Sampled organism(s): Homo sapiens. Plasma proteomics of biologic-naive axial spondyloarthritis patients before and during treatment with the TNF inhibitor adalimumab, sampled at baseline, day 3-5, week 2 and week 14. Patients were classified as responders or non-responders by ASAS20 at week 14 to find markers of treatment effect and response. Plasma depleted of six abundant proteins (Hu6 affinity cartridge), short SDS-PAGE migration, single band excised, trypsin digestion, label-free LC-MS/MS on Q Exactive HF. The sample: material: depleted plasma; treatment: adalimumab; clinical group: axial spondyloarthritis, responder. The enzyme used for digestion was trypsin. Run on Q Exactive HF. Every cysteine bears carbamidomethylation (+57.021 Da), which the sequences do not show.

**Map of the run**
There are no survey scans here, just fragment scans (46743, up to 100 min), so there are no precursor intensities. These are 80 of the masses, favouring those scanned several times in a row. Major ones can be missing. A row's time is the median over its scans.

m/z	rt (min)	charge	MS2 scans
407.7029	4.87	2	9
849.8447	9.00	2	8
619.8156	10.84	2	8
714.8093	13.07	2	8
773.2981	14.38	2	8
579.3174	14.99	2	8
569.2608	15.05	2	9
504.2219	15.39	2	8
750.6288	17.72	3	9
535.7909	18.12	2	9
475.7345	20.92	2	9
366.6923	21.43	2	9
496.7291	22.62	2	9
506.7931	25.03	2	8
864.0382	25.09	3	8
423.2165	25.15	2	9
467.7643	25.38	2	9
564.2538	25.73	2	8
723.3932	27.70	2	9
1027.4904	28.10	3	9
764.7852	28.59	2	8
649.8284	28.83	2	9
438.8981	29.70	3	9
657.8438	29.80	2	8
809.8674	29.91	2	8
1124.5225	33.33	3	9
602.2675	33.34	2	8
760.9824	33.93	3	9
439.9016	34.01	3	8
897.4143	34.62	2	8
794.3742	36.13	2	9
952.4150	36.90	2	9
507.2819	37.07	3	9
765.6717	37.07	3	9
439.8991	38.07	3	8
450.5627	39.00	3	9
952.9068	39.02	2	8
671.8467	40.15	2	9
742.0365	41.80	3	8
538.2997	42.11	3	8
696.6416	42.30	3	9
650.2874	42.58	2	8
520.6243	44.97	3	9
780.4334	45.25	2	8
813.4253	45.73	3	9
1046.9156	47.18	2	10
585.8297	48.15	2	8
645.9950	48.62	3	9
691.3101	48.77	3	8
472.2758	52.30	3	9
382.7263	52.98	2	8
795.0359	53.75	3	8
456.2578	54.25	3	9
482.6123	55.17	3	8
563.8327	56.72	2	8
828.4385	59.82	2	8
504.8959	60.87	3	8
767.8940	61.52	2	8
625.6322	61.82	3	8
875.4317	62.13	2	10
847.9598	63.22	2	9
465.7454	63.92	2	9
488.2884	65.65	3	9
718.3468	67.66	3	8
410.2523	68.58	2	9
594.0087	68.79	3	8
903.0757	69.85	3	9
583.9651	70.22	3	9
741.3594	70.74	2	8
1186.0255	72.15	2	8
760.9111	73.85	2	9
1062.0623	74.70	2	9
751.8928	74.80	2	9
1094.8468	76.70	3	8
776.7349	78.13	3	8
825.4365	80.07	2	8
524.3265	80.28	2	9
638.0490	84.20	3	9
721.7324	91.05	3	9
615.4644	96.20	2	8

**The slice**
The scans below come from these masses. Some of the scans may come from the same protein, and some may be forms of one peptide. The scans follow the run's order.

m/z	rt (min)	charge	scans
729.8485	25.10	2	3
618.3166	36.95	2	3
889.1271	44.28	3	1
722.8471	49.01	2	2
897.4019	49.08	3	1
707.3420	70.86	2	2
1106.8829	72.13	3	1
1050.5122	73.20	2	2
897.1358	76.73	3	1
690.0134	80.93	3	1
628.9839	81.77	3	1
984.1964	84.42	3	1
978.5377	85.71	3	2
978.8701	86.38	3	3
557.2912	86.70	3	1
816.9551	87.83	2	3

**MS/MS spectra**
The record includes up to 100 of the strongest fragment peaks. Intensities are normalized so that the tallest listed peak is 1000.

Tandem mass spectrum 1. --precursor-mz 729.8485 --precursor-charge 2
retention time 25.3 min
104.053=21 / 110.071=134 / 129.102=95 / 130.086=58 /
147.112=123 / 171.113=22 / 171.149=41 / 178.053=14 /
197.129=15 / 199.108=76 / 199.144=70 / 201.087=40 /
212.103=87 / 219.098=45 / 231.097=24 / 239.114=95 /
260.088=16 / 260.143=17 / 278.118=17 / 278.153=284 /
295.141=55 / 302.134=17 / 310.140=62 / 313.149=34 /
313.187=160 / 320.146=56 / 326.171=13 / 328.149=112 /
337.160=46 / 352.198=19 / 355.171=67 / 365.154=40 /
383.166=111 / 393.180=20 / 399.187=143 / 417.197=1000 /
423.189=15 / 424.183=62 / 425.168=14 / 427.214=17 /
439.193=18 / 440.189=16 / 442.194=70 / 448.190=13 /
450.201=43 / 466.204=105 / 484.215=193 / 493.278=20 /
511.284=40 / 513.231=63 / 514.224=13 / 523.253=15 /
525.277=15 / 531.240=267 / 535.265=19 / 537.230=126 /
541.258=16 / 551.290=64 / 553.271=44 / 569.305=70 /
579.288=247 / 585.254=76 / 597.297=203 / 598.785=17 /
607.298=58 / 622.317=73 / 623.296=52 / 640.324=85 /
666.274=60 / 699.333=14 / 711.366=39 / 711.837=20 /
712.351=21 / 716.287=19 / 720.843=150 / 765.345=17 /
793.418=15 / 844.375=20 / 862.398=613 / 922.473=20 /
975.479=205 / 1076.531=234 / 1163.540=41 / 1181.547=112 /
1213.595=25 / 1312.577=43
Candidate: SGTHTLPVESGDMK - 99%
Interpreted peaks:
| m/z | ion |
|---|---|
| 104.05 | M immonium |
| 110.07 | H immonium |
| 129.10 | y_1-H2O |
| 130.09 | y_1-NH3 |
| 147.11 | y_1 |
| 197.13 | int. PV |
| 239.11 | int. TH |
| 260.09 | int. SGD |
| 260.14 | y_2-H2O |
| 278.15 | y_2 |
| 326.17 | int. PVE |
| 352.20 | int. HTL |
| 355.17 | a_4 |
| 365.15 | b_4-H2O |
| 383.17 | b_4 |
| 393.18 | y_3 |
| 423.19 | y_8-NH3++ |
| 450.20 | y_4 |
| 466.20 | b_5-H2O |
| 484.22 | b_5 |
| 537.23 | y_5 |
| 569.31 | a_6 |
| 579.29 | b_6-H2O |
| 585.25 | int. PVESGD |
| 597.30 | b_6 |
| 598.79 | y_11-NH3++ |
| 607.30 | y_11++ |
| 666.27 | y_6 |
| 720.84 | precursor-H2O++ |
| 765.35 | y_7 |
| 793.42 | b_8 |
| 862.40 | y_8 |
| 922.47 | b_9 |
| 975.48 | y_9 |
| 1076.53 | y_10 |
| 1163.54 | b_12-H2O |
| 1181.55 | b_12 |
| 1213.60 | y_11 |
| 1312.58 | b_13 |

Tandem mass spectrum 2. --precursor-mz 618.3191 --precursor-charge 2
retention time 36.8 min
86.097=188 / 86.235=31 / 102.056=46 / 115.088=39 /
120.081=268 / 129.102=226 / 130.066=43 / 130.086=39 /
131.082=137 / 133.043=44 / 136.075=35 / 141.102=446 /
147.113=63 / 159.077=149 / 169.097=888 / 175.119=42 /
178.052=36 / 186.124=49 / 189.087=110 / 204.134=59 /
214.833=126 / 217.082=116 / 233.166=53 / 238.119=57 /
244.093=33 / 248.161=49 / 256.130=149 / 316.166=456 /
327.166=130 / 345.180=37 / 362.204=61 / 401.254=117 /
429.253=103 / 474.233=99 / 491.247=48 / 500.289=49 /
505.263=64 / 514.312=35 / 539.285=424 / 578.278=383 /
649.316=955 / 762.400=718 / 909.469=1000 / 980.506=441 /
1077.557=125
Candidate: ASPAFLASQ[+0.9840]NTK - 98%
Interpreted peaks:
| m/z | ion |
|---|---|
| 86.10 | L/I immonium |
| 120.08 | F immonium |
| 129.10 | y_1-H2O |
| 130.09 | y_1-NH3 |
| 131.08 | a_2 |
| 141.10 | int. PA-CO |
| 147.11 | y_1 |
| 159.08 | b_2 |
| 169.10 | int. PA |
| 189.09 | int. SQ[+0.9840]-CO |
| 217.08 | int. SQ[+0.9840] |
| 238.12 | b_3-H2O |
| 244.09 | int. Q[+0.9840]N |
| 248.16 | y_2 |
| 256.13 | b_3 |
| 316.17 | int. PAF |
| 327.17 | b_4 |
| 345.18 | y_3-NH3 |
| 362.20 | y_3 |
| 429.25 | int. PAFL |
| 474.23 | b_5 |
| 491.25 | y_4 |
| 500.29 | int. PAFLA |
| 539.29 | y_10++ |
| 578.28 | y_5 |
| 649.32 | y_6 |
| 762.40 | y_7 |
| 909.47 | y_8 |
| 980.51 | y_9 |
| 1077.56 | y_10 |

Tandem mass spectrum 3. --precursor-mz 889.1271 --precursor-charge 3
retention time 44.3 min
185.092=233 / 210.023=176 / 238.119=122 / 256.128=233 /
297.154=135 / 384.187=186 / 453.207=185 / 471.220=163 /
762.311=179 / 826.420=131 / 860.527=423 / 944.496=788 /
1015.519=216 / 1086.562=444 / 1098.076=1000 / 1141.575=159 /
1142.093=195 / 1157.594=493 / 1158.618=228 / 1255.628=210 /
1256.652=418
Candidate: SPAQSPPASHAHLQVAAAPQSLCALR - 90%
Interpreted peaks:
| m/z | ion |
|---|---|
| 185.09 | b_2 |
| 238.12 | b_3-H2O |
| 256.13 | b_3 |
| 297.15 | int. PAQ |
| 384.19 | b_4 |
| 453.21 | b_5-H2O |
| 471.22 | b_5 |
| 944.50 | y_8 |
| 1015.52 | y_9 |
| 1086.56 | y_10 |
| 1098.08 | y_21++ |
| 1141.58 | y_22++ |
| 1157.59 | y_11 |

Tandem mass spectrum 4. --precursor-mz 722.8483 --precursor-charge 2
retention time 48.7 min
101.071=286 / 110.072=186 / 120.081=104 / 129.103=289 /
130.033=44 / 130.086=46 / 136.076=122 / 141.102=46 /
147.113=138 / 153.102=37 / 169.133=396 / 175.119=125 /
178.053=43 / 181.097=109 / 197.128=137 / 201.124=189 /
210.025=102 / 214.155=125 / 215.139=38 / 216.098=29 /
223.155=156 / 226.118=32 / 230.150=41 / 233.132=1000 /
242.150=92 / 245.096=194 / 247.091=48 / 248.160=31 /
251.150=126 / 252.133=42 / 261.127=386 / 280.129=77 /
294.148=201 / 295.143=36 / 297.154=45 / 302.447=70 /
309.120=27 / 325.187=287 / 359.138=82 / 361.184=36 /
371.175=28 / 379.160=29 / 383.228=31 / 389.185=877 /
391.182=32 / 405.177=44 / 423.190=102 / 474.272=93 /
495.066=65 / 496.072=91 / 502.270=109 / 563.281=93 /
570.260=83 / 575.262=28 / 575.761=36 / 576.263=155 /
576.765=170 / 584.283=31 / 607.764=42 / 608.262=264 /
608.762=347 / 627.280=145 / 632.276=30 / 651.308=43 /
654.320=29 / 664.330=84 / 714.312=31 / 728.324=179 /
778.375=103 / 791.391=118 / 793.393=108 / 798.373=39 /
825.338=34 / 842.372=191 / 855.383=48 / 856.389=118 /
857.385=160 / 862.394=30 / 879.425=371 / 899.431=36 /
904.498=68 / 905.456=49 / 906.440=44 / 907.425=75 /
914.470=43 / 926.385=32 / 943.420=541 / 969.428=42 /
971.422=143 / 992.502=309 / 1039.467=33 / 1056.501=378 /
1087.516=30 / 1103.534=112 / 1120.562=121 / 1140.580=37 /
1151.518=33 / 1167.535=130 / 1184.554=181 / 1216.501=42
Candidate: M[+15.9949]LQITNTGFEM[+15.9949]K - 90%
Interpreted peaks:
| m/z | ion |
|---|---|
| 101.07 | Q immonium |
| 120.08 | F immonium |
| 129.10 | y_1-H2O |
| 130.09 | y_1-NH3 |
| 147.11 | y_1 |
| 197.13 | b_2-CH4SO |
| 230.15 | y_2-CH4SO |
| 233.13 | a_2 |
| 261.13 | b_2 |
| 294.15 | y_2 |
| 325.19 | b_3-CH4SO |
| 371.18 | b_3-H2O |
| 389.19 | b_3 |
| 405.18 | y_3-H2O |
| 423.19 | y_3 |
| 474.27 | a_4 |
| 502.27 | b_4 |
| 563.28 | y_5-CH4SO |
| 570.26 | y_4 |
| 627.28 | y_5 |
| 664.33 | y_6-CH4SO |
| 728.32 | y_6 |
| 778.38 | y_7-CH4SO |
| 825.34 | y_7-NH3 |
| 842.37 | y_7 |
| 879.43 | y_8-CH4SO |
| 926.39 | y_8-NH3 |
| 943.42 | y_8 |
| 992.50 | y_9-CH4SO |
| 1039.47 | y_9-NH3 |
| 1056.50 | y_9 |
| 1120.56 | y_10-CH4SO |
| 1167.54 | y_10-NH3 |
| 1184.55 | y_10 |

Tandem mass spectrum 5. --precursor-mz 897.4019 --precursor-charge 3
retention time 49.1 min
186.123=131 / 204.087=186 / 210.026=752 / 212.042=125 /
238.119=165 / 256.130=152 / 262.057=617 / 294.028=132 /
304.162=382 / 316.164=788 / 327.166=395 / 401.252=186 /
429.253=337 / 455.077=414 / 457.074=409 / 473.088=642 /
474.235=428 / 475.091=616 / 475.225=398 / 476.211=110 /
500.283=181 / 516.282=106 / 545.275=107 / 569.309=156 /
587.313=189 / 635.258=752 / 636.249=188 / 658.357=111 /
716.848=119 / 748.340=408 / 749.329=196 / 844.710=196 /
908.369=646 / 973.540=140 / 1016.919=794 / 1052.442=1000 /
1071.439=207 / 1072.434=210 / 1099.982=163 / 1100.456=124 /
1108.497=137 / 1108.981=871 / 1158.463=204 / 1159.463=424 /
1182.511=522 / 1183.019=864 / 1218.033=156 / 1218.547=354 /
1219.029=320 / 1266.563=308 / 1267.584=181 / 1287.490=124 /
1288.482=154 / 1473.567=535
Relative to scan 2, this peptide measures about 1454.56 Da heavier. Recurring here: that scan's b_3, b_4 and b_5. Moved by the same mass, divided by the ion's charge: scan 2's y_10++ to 1266.56 (y_22++ here).
Candidate: ASPAFLASQ[+0.9840]NTKGEESYCICGNER - 50%; or ASPAFLASQN[+0.9840]TKGEESYCICGNER - 45%
These differ only in where the modification sits.
Interpreted peaks, assuming the first:
| m/z | ion |
|---|---|
| 186.12 | int. KG |
| 238.12 | y_4++ |
| 256.13 | b_3 |
| 304.16 | y_2 |
| 316.16 | int. PAF |
| 327.17 | b_4 |
| 474.24 | b_5 |
| 475.23 | y_4 |
| 500.28 | int. PAFLA |
| 569.31 | b_6-H2O |
| 587.31 | b_6 |
| 635.26 | y_5 |
| 658.36 | b_7 |
| 748.34 | y_6 |
| 844.71 | y_22+++ |
| 908.37 | y_7 |
| 1016.92 | y_17++ |
| 1052.44 | y_18++ |
| 1071.44 | y_8 |
| 1072.43 | y_8 M+1 |
| 1099.98 | b_20-NH3++ |
| 1100.46 | y_19-NH3++ |
| 1108.50 | b_20++ |
| 1108.98 | y_19++ |
| 1158.46 | y_9 |
| 1182.51 | y_20++ |
| 1183.02 | y_20++ M+1 |
| 1218.03 | y_21++ |
| 1266.56 | y_22++ |
| 1287.49 | y_10 |
| 1288.48 | y_10 M+1 |
| 1473.57 | y_12 |

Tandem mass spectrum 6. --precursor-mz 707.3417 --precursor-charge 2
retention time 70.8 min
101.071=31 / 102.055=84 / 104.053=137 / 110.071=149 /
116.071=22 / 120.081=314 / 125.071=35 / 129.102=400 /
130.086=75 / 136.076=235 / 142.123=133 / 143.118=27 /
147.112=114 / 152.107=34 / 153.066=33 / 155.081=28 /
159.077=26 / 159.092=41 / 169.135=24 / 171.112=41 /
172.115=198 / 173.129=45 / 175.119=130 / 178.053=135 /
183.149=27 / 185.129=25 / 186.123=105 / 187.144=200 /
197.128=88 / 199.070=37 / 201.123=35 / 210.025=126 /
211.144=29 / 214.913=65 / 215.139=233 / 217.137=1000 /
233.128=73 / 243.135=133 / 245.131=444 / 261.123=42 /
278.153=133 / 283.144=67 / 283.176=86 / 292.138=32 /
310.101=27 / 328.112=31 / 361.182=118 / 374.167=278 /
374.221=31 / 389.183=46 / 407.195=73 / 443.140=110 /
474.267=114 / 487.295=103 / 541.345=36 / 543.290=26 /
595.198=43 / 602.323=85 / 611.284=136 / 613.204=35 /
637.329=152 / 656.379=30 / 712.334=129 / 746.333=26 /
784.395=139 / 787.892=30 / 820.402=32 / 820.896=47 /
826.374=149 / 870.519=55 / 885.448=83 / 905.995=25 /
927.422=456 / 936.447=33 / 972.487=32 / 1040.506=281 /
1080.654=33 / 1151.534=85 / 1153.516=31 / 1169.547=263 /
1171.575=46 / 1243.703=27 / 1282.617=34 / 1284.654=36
Candidate: MLQ[+0.9840]ITNTGFEMK - 99%
Interpreted peaks:
| m/z | ion |
|---|---|
| 102.06 | E immonium |
| 104.05 | M immonium |
| 120.08 | F immonium |
| 129.10 | y_1-H2O |
| 130.09 | y_1-NH3 |
| 147.11 | y_1 |
| 159.08 | int. TG |
| 187.14 | int. IT-CO |
| 197.13 | int. IT-H2O |
| 215.14 | int. IT |
| 217.14 | a_2 |
| 243.14 | int. LQ[+0.9840] |
| 245.13 | b_2 |
| 261.12 | y_2-NH3 |
| 278.15 | y_2 |
| 374.17 | int. TNTG |
| 389.18 | y_3-H2O |
| 407.20 | y_3 |
| 611.28 | y_5 |
| 712.33 | y_6 |
| 826.37 | y_7 |
| 927.42 | y_8 |
| 1040.51 | y_9 |
| 1151.53 | y_10-H2O |
| 1169.55 | y_10 |

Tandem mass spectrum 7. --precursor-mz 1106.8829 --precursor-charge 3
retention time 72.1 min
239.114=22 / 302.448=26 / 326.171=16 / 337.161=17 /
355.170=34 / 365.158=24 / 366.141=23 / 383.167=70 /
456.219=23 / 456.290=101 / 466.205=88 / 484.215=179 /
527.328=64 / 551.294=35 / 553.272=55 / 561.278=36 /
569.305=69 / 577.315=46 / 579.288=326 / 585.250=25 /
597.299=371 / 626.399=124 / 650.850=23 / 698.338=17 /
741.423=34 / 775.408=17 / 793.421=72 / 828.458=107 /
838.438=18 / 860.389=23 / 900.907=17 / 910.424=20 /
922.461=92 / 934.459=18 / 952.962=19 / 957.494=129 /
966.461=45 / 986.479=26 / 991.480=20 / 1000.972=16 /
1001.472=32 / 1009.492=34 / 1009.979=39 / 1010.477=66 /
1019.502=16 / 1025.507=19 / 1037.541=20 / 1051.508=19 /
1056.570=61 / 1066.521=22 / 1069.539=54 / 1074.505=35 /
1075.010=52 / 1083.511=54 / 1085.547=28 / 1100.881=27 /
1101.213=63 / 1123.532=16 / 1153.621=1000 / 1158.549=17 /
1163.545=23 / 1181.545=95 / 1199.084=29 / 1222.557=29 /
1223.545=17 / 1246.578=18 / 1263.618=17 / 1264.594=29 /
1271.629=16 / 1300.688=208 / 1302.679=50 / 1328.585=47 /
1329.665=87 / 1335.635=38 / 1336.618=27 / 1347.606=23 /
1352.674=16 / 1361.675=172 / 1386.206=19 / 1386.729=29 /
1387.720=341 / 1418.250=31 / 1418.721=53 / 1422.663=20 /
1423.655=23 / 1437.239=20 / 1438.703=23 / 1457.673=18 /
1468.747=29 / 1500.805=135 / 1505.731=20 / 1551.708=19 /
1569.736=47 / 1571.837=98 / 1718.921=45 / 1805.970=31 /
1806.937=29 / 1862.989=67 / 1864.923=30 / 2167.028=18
Against scan 1, this peptide measures about 1859.94 Da heavier. The peaks in common include that scan's b_4, b_5, b_6, b_8, b_9 and b_12.
Candidate: SGTHTLPVESGDM[+15.9949]KGSFALSFPVESDVAPIAR - 99%
Interpreted peaks:
| m/z | ion |
|---|---|
| 239.11 | int. TH |
| 326.17 | int. PVE |
| 355.17 | a_4 |
| 365.16 | b_4-H2O |
| 383.17 | b_4 |
| 456.22 | a_5 |
| 456.29 | y_4 |
| 466.21 | b_5-H2O |
| 484.22 | b_5 |
| 527.33 | y_5 |
| 569.31 | a_6 |
| 577.32 | y_11++ |
| 579.29 | b_6-H2O |
| 585.25 | int. PVESGD |
| 597.30 | b_6 |
| 626.40 | y_6 |
| 650.85 | y_12++ |
| 741.42 | y_7 |
| 775.41 | b_8-H2O |
| 793.42 | b_8 |
| 828.46 | y_8 |
| 900.91 | b_18-H2O++ |
| 922.46 | b_9 |
| 957.49 | y_9 |
| 966.46 | b_19++ |
| 991.48 | b_10-H2O |
| 1000.97 | b_20-H2O++ |
| 1001.47 | b_20-NH3++ |
| 1009.49 | b_10 |
| 1009.98 | b_20++ |
| 1010.48 | b_20++ M+1 |
| 1056.57 | y_10 |
| 1066.52 | b_11 |
| 1069.54 | y_20++ |
| 1074.51 | b_21-H2O++ |
| 1075.01 | b_21-NH3++ |
| 1083.51 | b_21++ |
| 1085.55 | precursor-CH4SO+++ |
| 1100.88 | precursor-H2O+++ |
| 1101.21 | precursor-NH3+++ |
| 1123.53 | b_22-NH3++ |
| 1153.62 | y_11 |
| 1163.55 | b_12-H2O |
| 1181.55 | b_12 |
| 1199.08 | y_23++ |
| 1263.62 | y_24++ |
| 1300.69 | y_12 |
| 1328.59 | b_13 |
| 1329.67 | y_26-CH4SO++ |
| 1352.67 | y_26-H2O++ |
| 1361.68 | y_26++ |
| 1387.72 | y_13 |
| 1423.66 | b_28-NH3++ |
| 1468.75 | y_28++ |
| 1500.81 | y_14 |
| 1571.84 | y_15 |
| 1718.92 | y_16 |
| 1862.99 | y_18 |

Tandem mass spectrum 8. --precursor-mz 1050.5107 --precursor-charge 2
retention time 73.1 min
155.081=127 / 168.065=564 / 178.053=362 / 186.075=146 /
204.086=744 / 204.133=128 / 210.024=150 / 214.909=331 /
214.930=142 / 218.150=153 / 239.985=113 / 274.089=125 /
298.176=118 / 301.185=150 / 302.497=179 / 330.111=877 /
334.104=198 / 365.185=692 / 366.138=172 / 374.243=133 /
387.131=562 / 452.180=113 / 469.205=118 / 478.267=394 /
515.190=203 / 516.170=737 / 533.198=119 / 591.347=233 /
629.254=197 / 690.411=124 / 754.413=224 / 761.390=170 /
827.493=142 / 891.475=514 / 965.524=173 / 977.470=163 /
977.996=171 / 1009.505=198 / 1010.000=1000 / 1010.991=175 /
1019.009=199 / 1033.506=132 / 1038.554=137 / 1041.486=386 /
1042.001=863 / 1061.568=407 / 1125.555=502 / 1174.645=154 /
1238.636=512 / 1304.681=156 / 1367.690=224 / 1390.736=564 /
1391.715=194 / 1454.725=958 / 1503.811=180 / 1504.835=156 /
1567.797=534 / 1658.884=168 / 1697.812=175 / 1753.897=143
Candidate: QAM[+15.9949]GELSELSFHYLIM[+15.9949]AK - 99%
Interpreted peaks:
| m/z | ion |
|---|---|
| 218.15 | y_2 |
| 301.19 | y_3-CH4SO |
| 330.11 | b_3-NH3 |
| 334.10 | int. M[+15.9949]GE |
| 365.19 | y_3 |
| 387.13 | b_4-NH3 |
| 469.21 | b_5-CH4SO |
| 478.27 | y_4 |
| 515.19 | b_5-H2O |
| 516.17 | b_5-NH3 |
| 533.20 | b_5 |
| 591.35 | y_5 |
| 629.25 | b_6-NH3 |
| 690.41 | y_6-CH4SO |
| 754.41 | y_6 |
| 891.48 | y_7 |
| 977.47 | b_17++ |
| 1038.55 | y_8 |
| 1041.49 | precursor-H2O++ |
| 1042.00 | precursor-NH3++ |
| 1061.57 | y_9-CH4SO |
| 1125.56 | y_9 |
| 1238.64 | y_10 |
| 1367.69 | y_11 |
| 1390.74 | y_12-CH4SO |
| 1454.73 | y_12 |
| 1503.81 | y_13-CH4SO |
| 1567.80 | y_13 |
| 1753.90 | y_15 |

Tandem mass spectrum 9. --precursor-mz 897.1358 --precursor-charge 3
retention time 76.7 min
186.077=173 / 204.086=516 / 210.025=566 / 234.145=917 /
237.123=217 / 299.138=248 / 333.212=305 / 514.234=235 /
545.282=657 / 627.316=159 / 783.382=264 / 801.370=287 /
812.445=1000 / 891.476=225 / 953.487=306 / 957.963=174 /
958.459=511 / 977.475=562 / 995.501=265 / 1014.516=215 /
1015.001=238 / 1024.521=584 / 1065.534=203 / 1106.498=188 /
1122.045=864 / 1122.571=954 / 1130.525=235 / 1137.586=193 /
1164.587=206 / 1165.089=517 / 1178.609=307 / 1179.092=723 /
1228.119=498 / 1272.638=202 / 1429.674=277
Candidate: IREEGTDLEVTAN[+0.9840]RISEITNIVSK with an M+1 precursor - 50%; or IREEGTDLEVTAN[+0.9840]RISEITN[+0.9840]IVSK - 40%
Either deamidation, or the instrument picked a heavier isotope.
Interpreted peaks, assuming the first:
| m/z | ion |
|---|---|
| 234.15 | y_2 |
| 333.21 | y_3 |
| 801.37 | b_7 |
| 957.96 | b_17++ |
| 958.46 | b_17++ M+1 |
| 1014.52 | b_18++ |
| 1122.05 | b_20++ |
| 1178.61 | b_21++ |
| 1228.12 | b_22++ |
| 1429.67 | b_13 |

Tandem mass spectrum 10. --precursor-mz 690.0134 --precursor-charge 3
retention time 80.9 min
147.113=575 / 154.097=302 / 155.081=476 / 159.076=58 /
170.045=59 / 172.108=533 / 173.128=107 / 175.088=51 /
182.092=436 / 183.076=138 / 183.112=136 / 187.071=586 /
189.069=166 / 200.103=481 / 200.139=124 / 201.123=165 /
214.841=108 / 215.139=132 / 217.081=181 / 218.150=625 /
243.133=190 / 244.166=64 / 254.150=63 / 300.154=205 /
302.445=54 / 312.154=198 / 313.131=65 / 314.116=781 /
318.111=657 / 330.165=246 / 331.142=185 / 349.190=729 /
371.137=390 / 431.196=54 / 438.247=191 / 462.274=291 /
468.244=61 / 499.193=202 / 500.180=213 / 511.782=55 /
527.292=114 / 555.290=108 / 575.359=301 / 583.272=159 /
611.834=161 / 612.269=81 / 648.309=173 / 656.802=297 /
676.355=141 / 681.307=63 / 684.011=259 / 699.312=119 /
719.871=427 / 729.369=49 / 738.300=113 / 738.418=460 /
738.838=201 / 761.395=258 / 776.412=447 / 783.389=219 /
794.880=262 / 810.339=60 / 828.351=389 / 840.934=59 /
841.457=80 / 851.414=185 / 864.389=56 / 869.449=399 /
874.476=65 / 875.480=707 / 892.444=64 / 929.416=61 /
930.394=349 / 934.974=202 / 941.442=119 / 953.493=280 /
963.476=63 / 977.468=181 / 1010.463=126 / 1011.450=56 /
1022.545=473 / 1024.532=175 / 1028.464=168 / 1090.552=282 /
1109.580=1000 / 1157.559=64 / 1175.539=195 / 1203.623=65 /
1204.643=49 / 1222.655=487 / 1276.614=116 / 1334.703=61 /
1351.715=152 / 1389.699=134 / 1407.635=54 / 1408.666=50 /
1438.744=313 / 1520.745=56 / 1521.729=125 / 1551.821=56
Candidate: QAMGELSELSFHYLIMAK - 99%
Interpreted peaks:
| m/z | ion |
|---|---|
| 147.11 | y_1 |
| 159.08 | int. GE-CO |
| 172.11 | a_2 |
| 182.09 | b_2-H2O |
| 183.08 | b_2-NH3 |
| 187.07 | int. GE |
| 189.07 | int. MG |
| 200.10 | b_2 |
| 200.14 | y_2-H2O |
| 201.12 | y_2-NH3 |
| 215.14 | int. EL-CO |
| 217.08 | int. SE |
| 218.15 | y_2 |
| 243.13 | int. EL |
| 300.15 | int. GEL |
| 312.15 | int. ELS-H2O |
| 313.13 | b_3-H2O |
| 314.12 | b_3-NH3 |
| 318.11 | int. MGE |
| 330.17 | int. ELS |
| 331.14 | b_3 |
| 349.19 | y_3 |
| 371.14 | b_4-NH3 |
| 431.20 | int. MGEL |
| 438.25 | y_7++ |
| 462.27 | y_4 |
| 499.19 | b_5-H2O |
| 500.18 | b_5-NH3 |
| 511.78 | y_8++ |
| 555.29 | y_9++ |
| 575.36 | y_5 |
| 611.83 | y_10++ |
| 656.80 | b_12-H2O++ |
| 676.36 | y_11++ |
| 684.01 | precursor-H2O+++ |
| 699.31 | b_7-H2O |
| 719.87 | y_12++ |
| 738.42 | y_6 |
| 738.84 | b_13-NH3++ |
| 776.41 | y_13++ |
| 794.88 | b_14-H2O++ |
| 828.35 | b_8-H2O |
| 840.93 | y_14++ |
| 851.41 | b_15-H2O++ |
| 869.45 | y_15++ |
| 875.48 | y_7 |
| 934.97 | y_16++ |
| 941.44 | b_9-H2O |
| 1022.55 | y_8 |
| 1028.46 | b_10-H2O |
| 1109.58 | y_9 |
| 1175.54 | b_11-H2O |
| 1204.64 | y_10-H2O |
| 1222.66 | y_10 |
| 1351.72 | y_11 |
| 1438.74 | y_12 |
| 1551.82 | y_13 |

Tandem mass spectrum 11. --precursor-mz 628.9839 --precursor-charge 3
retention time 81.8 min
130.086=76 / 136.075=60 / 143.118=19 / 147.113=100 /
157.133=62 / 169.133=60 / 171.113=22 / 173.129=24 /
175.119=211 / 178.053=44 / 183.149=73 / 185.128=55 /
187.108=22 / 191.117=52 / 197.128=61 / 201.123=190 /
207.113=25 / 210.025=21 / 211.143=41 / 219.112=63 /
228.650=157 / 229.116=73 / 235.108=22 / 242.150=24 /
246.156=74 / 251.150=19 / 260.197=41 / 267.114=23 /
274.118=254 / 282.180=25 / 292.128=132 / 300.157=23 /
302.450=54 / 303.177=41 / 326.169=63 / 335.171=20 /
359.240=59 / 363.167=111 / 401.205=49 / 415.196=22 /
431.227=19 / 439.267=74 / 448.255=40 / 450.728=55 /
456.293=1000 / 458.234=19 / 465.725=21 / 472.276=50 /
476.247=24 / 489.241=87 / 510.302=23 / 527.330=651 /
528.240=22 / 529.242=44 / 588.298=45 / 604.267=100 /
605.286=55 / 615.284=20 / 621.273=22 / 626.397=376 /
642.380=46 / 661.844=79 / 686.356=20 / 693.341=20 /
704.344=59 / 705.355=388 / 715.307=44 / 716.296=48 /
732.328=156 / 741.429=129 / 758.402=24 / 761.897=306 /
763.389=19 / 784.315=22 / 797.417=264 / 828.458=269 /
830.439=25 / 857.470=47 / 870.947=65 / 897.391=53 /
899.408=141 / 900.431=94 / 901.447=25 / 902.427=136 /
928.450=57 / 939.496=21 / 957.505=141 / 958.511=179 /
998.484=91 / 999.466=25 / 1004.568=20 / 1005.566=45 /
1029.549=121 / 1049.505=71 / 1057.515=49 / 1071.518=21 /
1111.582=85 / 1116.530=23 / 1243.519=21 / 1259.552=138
Candidate: unassigned

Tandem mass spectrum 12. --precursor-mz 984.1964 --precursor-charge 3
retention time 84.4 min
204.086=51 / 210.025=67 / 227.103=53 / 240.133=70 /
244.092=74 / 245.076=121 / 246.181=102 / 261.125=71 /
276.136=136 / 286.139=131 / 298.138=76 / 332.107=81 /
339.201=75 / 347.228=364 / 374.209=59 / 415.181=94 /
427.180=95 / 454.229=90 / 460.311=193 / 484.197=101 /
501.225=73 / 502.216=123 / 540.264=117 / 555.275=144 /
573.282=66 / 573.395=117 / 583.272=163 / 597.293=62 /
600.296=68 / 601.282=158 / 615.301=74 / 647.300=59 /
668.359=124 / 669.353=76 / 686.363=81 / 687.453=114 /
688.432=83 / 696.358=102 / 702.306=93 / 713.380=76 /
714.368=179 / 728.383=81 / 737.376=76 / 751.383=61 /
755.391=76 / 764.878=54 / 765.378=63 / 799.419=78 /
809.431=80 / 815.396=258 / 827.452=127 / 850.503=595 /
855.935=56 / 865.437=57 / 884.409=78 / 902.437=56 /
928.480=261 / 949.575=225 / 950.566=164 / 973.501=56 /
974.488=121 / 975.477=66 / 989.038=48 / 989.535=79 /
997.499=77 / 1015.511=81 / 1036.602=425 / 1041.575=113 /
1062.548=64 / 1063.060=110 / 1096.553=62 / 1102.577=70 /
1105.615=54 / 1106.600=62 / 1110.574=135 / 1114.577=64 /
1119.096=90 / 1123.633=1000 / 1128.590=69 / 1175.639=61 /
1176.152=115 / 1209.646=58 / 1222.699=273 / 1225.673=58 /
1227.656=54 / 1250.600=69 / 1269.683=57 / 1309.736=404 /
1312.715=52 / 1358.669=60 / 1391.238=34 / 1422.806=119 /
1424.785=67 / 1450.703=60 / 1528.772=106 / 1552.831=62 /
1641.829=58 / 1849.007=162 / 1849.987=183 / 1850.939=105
Candidate: AVDQ[+0.9840]SVLLM[+15.9949]KPEAELSVSSVYNLLTVK - 98%
Interpreted peaks:
| m/z | ion |
|---|---|
| 227.10 | int. PE |
| 245.08 | int. DQ[+0.9840] |
| 246.18 | y_2 |
| 261.13 | int. LM[+15.9949] |
| 276.14 | int. M[+15.9949]K |
| 286.14 | b_3 |
| 298.14 | int. PEA |
| 332.11 | int. DQ[+0.9840]S |
| 347.23 | y_3 |
| 374.21 | int. LLM[+15.9949] |
| 415.18 | b_4 |
| 427.18 | int. PEAE |
| 460.31 | y_4 |
| 484.20 | b_5-H2O |
| 502.22 | b_5 |
| 540.26 | int. PEAEL |
| 573.40 | y_5 |
| 583.27 | b_6-H2O |
| 601.28 | b_6 |
| 687.45 | y_6 |
| 696.36 | b_7-H2O |
| 714.37 | b_7 |
| 764.88 | b_14++ |
| 765.38 | b_14++ M+1 |
| 809.43 | b_8-H2O |
| 827.45 | b_8 |
| 850.50 | y_7 |
| 855.94 | b_16-H2O++ |
| 949.58 | y_8 |
| 974.49 | b_9 |
| 989.04 | y_18++ |
| 989.54 | y_18++ M+1 |
| 1036.60 | y_9 |
| 1062.55 | y_19++ |
| 1102.58 | b_10 |
| 1105.62 | y_10-H2O |
| 1106.60 | y_10-NH3 |
| 1110.57 | y_20-NH3++ |
| 1119.10 | y_20++ |
| 1123.63 | y_10 |
| 1175.64 | y_21++ |
| 1222.70 | y_11 |
| 1309.74 | y_12 |
| 1422.81 | y_13 |
| 1528.77 | b_14 |
| 1641.83 | b_15 |
| 1849.01 | y_17 |

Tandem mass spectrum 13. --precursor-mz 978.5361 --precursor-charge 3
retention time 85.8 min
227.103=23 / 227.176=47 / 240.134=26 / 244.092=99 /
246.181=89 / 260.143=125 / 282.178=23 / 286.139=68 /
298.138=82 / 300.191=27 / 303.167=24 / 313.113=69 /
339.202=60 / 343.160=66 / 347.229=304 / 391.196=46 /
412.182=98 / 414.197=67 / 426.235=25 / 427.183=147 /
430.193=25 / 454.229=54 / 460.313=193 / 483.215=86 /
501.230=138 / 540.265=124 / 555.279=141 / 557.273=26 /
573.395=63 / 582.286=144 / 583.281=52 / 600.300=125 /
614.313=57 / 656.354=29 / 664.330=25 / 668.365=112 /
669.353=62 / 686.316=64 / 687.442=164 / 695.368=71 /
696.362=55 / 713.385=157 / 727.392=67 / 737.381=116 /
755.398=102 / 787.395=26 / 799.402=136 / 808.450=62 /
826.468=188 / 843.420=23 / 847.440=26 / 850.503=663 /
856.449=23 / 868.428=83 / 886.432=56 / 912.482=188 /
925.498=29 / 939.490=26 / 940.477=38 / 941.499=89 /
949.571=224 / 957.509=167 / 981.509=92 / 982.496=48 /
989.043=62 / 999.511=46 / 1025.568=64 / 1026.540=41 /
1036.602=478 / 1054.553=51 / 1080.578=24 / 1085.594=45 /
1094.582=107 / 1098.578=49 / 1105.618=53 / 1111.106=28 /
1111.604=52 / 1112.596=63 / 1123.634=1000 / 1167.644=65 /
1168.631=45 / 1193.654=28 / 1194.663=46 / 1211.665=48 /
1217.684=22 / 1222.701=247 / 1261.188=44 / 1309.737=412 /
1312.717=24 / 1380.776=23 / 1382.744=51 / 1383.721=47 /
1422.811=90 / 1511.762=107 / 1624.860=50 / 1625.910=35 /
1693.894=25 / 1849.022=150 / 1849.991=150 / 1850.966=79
Relative to scan 12, the neutral mass is about 16.98 Da lighter. The peaks in common include scan 12's y_8, y_9, y_10, y_11, y_12, y_13, y_17 and y_18++. Shifted by that mass: scan 12's b_9 to 957.51, b_10 to 1085.59, b_14 to 1511.76, b_15 to 1624.86.
Candidate: AVDQSVLLMKPEAELSVSSVYNLLTVK - 99%
Interpreted peaks:
| m/z | ion |
|---|---|
| 227.10 | int. PE |
| 227.18 | int. LL |
| 244.09 | int. DQ |
| 246.18 | y_2 |
| 260.14 | int. MK |
| 282.18 | int. SVL-H2O |
| 286.14 | b_3 |
| 298.14 | int. PEA |
| 300.19 | int. SVL |
| 343.16 | int. VDQ |
| 347.23 | y_3 |
| 391.20 | int. YNL |
| 414.20 | b_4 |
| 426.24 | int. KPEA |
| 427.18 | int. PEAE |
| 430.19 | int. VDQS |
| 460.31 | y_4 |
| 483.22 | b_5-H2O |
| 501.23 | b_5 |
| 540.27 | int. PEAEL |
| 573.40 | y_5 |
| 582.29 | b_6-H2O |
| 583.28 | b_6-NH3 |
| 600.30 | b_6 |
| 656.35 | b_12++ |
| 687.44 | y_6 |
| 695.37 | b_7-H2O |
| 696.36 | b_7-NH3 |
| 713.39 | b_7 |
| 808.45 | b_8-H2O |
| 826.47 | b_8 |
| 847.44 | b_16-H2O++ |
| 850.50 | y_7 |
| 856.45 | b_16++ |
| 939.49 | b_9-H2O |
| 940.48 | b_9-NH3 |
| 949.57 | y_8 |
| 957.51 | b_9 |
| 989.04 | y_18++ |
| 1036.60 | y_9 |
| 1054.55 | y_19++ |
| 1085.59 | b_10 |
| 1105.62 | y_10-H2O |
| 1111.11 | y_20++ |
| 1111.60 | y_20++ M+1 |
| 1123.63 | y_10 |
| 1167.64 | y_21++ |
| 1222.70 | y_11 |
| 1309.74 | y_12 |
| 1382.74 | b_13 |
| 1422.81 | y_13 |
| 1511.76 | b_14 |
| 1624.86 | b_15 |
| 1693.89 | b_16-H2O |
| 1849.02 | y_17 |

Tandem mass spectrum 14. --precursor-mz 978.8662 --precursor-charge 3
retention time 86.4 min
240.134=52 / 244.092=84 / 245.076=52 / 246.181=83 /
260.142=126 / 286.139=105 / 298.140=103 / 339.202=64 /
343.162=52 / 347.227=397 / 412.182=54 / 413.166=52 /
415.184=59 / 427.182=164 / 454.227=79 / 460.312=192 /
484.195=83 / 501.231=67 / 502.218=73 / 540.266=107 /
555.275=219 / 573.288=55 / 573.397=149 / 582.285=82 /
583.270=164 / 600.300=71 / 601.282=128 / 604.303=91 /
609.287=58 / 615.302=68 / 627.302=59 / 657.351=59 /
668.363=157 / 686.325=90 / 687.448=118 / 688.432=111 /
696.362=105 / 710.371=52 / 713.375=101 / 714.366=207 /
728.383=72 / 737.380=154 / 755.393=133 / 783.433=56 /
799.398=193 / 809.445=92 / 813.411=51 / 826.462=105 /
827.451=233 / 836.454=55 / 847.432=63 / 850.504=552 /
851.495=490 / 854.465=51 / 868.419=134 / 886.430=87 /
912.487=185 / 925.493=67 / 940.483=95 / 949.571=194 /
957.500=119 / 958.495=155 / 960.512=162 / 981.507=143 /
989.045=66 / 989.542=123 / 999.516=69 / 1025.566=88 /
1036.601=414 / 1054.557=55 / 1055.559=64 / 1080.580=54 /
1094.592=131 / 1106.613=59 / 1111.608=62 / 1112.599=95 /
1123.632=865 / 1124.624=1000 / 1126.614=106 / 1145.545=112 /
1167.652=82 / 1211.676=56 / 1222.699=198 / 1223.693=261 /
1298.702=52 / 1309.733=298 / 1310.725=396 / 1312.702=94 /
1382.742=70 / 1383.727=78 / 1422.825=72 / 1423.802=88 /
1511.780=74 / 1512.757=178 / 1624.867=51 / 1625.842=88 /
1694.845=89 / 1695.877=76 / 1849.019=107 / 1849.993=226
Compared with scan 13, this peptide measures about 0.99 Da heavier. The peaks in common include scan 13's y_10, y_11, y_12, y_13, y_17, y_18++, y_19++ and y_21++. Moved by the same mass: scan 13's b_4 to 415.18, b_5 to 502.22, b_6 to 601.28, b_7 to 714.37, b_8 to 827.45.
Candidate: AVDQ[+0.9840]SVLLMKPEAELSVSSVYNLLTVK - 98%
Interpreted peaks:
| m/z | ion |
|---|---|
| 245.08 | int. DQ[+0.9840] |
| 246.18 | y_2 |
| 260.14 | int. MK |
| 286.14 | b_3 |
| 298.14 | int. PEA |
| 347.23 | y_3 |
| 415.18 | b_4 |
| 427.18 | int. PEAE |
| 460.31 | y_4 |
| 484.20 | b_5-H2O |
| 502.22 | b_5 |
| 540.27 | int. PEAEL |
| 573.29 | a_6 |
| 573.40 | y_5 |
| 583.27 | b_6-H2O |
| 601.28 | b_6 |
| 627.30 | int. PEAELS |
| 687.45 | y_6 |
| 696.36 | b_7-H2O |
| 714.37 | b_7 |
| 809.45 | b_8-H2O |
| 827.45 | b_8 |
| 850.50 | y_7 |
| 940.48 | b_9-H2O |
| 949.57 | y_8 |
| 958.50 | b_9 |
| 989.05 | y_18++ |
| 989.54 | y_18++ M+1 |
| 1036.60 | y_9 |
| 1054.56 | y_19++ |
| 1106.61 | y_10-NH3 |
| 1123.63 | y_10 |
| 1167.65 | y_21++ |
| 1222.70 | y_11 |
| 1223.69 | y_11 M+1 |
| 1309.73 | y_12 |
| 1382.74 | y_25++ |
| 1383.73 | b_13 |
| 1422.83 | y_13 |
| 1512.76 | b_14 |
| 1625.84 | b_15 |
| 1694.85 | b_16-H2O |
| 1849.02 | y_17 |

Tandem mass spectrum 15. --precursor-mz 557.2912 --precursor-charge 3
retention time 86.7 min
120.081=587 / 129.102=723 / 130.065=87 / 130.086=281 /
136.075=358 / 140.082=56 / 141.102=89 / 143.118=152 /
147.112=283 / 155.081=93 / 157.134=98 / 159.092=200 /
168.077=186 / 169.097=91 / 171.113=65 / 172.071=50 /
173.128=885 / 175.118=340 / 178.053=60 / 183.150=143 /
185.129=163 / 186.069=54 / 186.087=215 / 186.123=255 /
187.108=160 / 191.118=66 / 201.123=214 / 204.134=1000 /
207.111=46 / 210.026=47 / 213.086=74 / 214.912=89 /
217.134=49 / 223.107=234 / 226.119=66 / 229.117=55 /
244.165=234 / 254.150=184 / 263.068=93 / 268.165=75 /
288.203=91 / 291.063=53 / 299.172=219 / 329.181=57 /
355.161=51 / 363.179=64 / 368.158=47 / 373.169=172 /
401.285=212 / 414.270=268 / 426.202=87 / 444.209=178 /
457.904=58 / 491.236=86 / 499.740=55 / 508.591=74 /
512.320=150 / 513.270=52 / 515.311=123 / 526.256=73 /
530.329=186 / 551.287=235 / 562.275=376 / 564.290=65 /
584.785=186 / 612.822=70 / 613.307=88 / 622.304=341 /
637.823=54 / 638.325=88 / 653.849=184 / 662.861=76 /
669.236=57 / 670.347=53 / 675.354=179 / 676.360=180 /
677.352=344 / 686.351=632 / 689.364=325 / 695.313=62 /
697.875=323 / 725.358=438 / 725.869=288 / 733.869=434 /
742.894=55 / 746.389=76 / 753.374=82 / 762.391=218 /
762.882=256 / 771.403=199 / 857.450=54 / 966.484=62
Candidate: QGIPFFAQVLLVDGK with a calcium ion in place of two protons (+37.947 Da); the site is not settled - 90%
Interpreted peaks:
| m/z | ion |
|---|---|
| 120.08 | F immonium |
| 129.10 | y_1-H2O |
| 130.09 | y_1-NH3 |
| 147.11 | y_1 |
| 168.08 | b_2-H2O |
| 186.09 | b_2 |
| 186.12 | y_2-H2O |
| 187.11 | y_2-NH3 |
| 204.13 | y_2 |
| 268.17 | int. GIP |
| 299.17 | b_3 |
| 457.90 | y_12+++ |
| 551.29 | precursor-H2O+++ |
| 564.29 | y_10++ |
| 637.82 | y_11++ |
| 677.35 | y_12-H2O++ |
| 686.35 | y_12++ |
| 742.89 | y_13++ |
| 762.39 | y_14-H2O++ |
| 771.40 | y_14++ |

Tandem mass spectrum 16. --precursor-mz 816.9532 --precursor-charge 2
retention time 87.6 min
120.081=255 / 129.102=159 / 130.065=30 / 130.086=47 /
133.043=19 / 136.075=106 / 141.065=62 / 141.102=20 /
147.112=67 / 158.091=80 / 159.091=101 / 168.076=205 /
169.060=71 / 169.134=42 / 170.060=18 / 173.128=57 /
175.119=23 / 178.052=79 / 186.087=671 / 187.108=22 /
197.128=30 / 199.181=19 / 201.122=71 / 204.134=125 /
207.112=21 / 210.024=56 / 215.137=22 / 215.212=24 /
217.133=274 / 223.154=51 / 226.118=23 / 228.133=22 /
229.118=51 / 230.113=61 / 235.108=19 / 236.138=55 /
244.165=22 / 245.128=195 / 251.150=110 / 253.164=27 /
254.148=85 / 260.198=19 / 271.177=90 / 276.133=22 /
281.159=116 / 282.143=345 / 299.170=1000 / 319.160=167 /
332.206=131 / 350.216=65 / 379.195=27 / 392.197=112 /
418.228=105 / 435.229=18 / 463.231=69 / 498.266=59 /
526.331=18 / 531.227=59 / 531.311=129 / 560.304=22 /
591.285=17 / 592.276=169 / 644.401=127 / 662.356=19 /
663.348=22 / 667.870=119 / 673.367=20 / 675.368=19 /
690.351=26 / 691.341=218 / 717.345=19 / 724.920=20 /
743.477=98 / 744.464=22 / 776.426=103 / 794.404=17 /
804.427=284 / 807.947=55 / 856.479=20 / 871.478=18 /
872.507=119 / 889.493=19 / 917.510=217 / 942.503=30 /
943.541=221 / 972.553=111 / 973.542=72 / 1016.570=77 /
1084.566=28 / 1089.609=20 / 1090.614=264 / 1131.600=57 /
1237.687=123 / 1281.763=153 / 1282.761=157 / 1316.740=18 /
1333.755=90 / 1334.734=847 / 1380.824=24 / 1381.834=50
Relative to scan 15, this peptide measures about 36.96 Da lighter. Recurring here: scan 15's b_2, b_3, y_1 and y_2. Moved by the same mass, divided by the ion's charge: that scan's y_12++ to 667.87.
Candidate: QGIPFFAQ[+0.9840]VLLVDGK - 99%
Interpreted peaks:
| m/z | ion |
|---|---|
| 120.08 | F immonium |
| 129.10 | y_1-H2O |
| 130.09 | y_1-NH3 |
| 147.11 | y_1 |
| 158.09 | a_2 |
| 168.08 | b_2-H2O |
| 169.06 | b_2-NH3 |
| 186.09 | b_2 |
| 187.11 | y_2-NH3 |
| 201.12 | int. Q[+0.9840]V-CO |
| 204.13 | y_2 |
| 217.13 | int. PF-CO |
| 229.12 | int. Q[+0.9840]V |
| 245.13 | int. PF |
| 271.18 | a_3 |
| 281.16 | b_3-H2O |
| 282.14 | b_3-NH3 |
| 299.17 | b_3 |
| 319.16 | y_3 |
| 379.20 | b_4-NH3 |
| 392.20 | int. PFF |
| 418.23 | y_4 |
| 463.23 | int. PFFA |
| 531.31 | y_5 |
| 592.28 | int. PFFAQ[+0.9840] |
| 644.40 | y_6 |
| 667.87 | y_12++ |
| 691.34 | int. PFFAQ[+0.9840]V |
| 807.95 | precursor-H2O++ |
| 872.51 | y_8 |
| 943.54 | y_9 |
| 1090.61 | y_10 |
| 1237.69 | y_11 |
| 1334.73 | y_12 |

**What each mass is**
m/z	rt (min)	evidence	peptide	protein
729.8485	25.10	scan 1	SGTHTLPVESGDMK	PZP
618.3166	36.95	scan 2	ASPAFLASQ[+0.9840]NTK	PZP
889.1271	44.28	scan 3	SPAQSPPASHAHLQVAAAPQSLCALR	PZP
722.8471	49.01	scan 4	M[+15.9949]LQITNTGFEM[+15.9949]K	PZP
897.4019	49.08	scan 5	ASPAFLASQ[+0.9840]NTKGEESYCICGNER (site uncertain)	PZP
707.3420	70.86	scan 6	MLQ[+0.9840]ITNTGFEMK	PZP
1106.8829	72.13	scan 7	SGTHTLPVESGDM[+15.9949]KGSFALSFPVESDVAPIAR	PZP
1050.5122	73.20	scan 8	QAM[+15.9949]GELSELSFHYLIM[+15.9949]AK	PZP
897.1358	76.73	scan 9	IREEGTDLEVTAN[+0.9840]RISEITNIVSK with an M+1 precursor (uncertain)	PZP
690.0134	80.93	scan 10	QAMGELSELSFHYLIMAK	PZP
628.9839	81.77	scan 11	unknown	-
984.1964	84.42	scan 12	AVDQ[+0.9840]SVLLM[+15.9949]KPEAELSVSSVYNLLTVK	PZP
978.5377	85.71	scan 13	AVDQSVLLMKPEAELSVSSVYNLLTVK	PZP
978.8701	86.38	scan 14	AVDQ[+0.9840]SVLLMKPEAELSVSSVYNLLTVK	PZP
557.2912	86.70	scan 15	QGIPFFAQVLLVDGK and a calcium ion in place of two protons (+37.947 Da), position not fixed by the fragments	PZP
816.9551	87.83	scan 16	QGIPFFAQ[+0.9840]VLLVDGK	PZP

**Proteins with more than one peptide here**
- Scans 1, 2, 3, 4, 5, 6, 7, 8, 9, 10, 12, 13, 14, 15 and 16: 10 peptides of Pregnancy zone protein (PZP, P20742). These scans cover residues 304-315, 322-345, 357-371, 481-498, 504-535, 569-621 and 836-859 of its 1482 residues.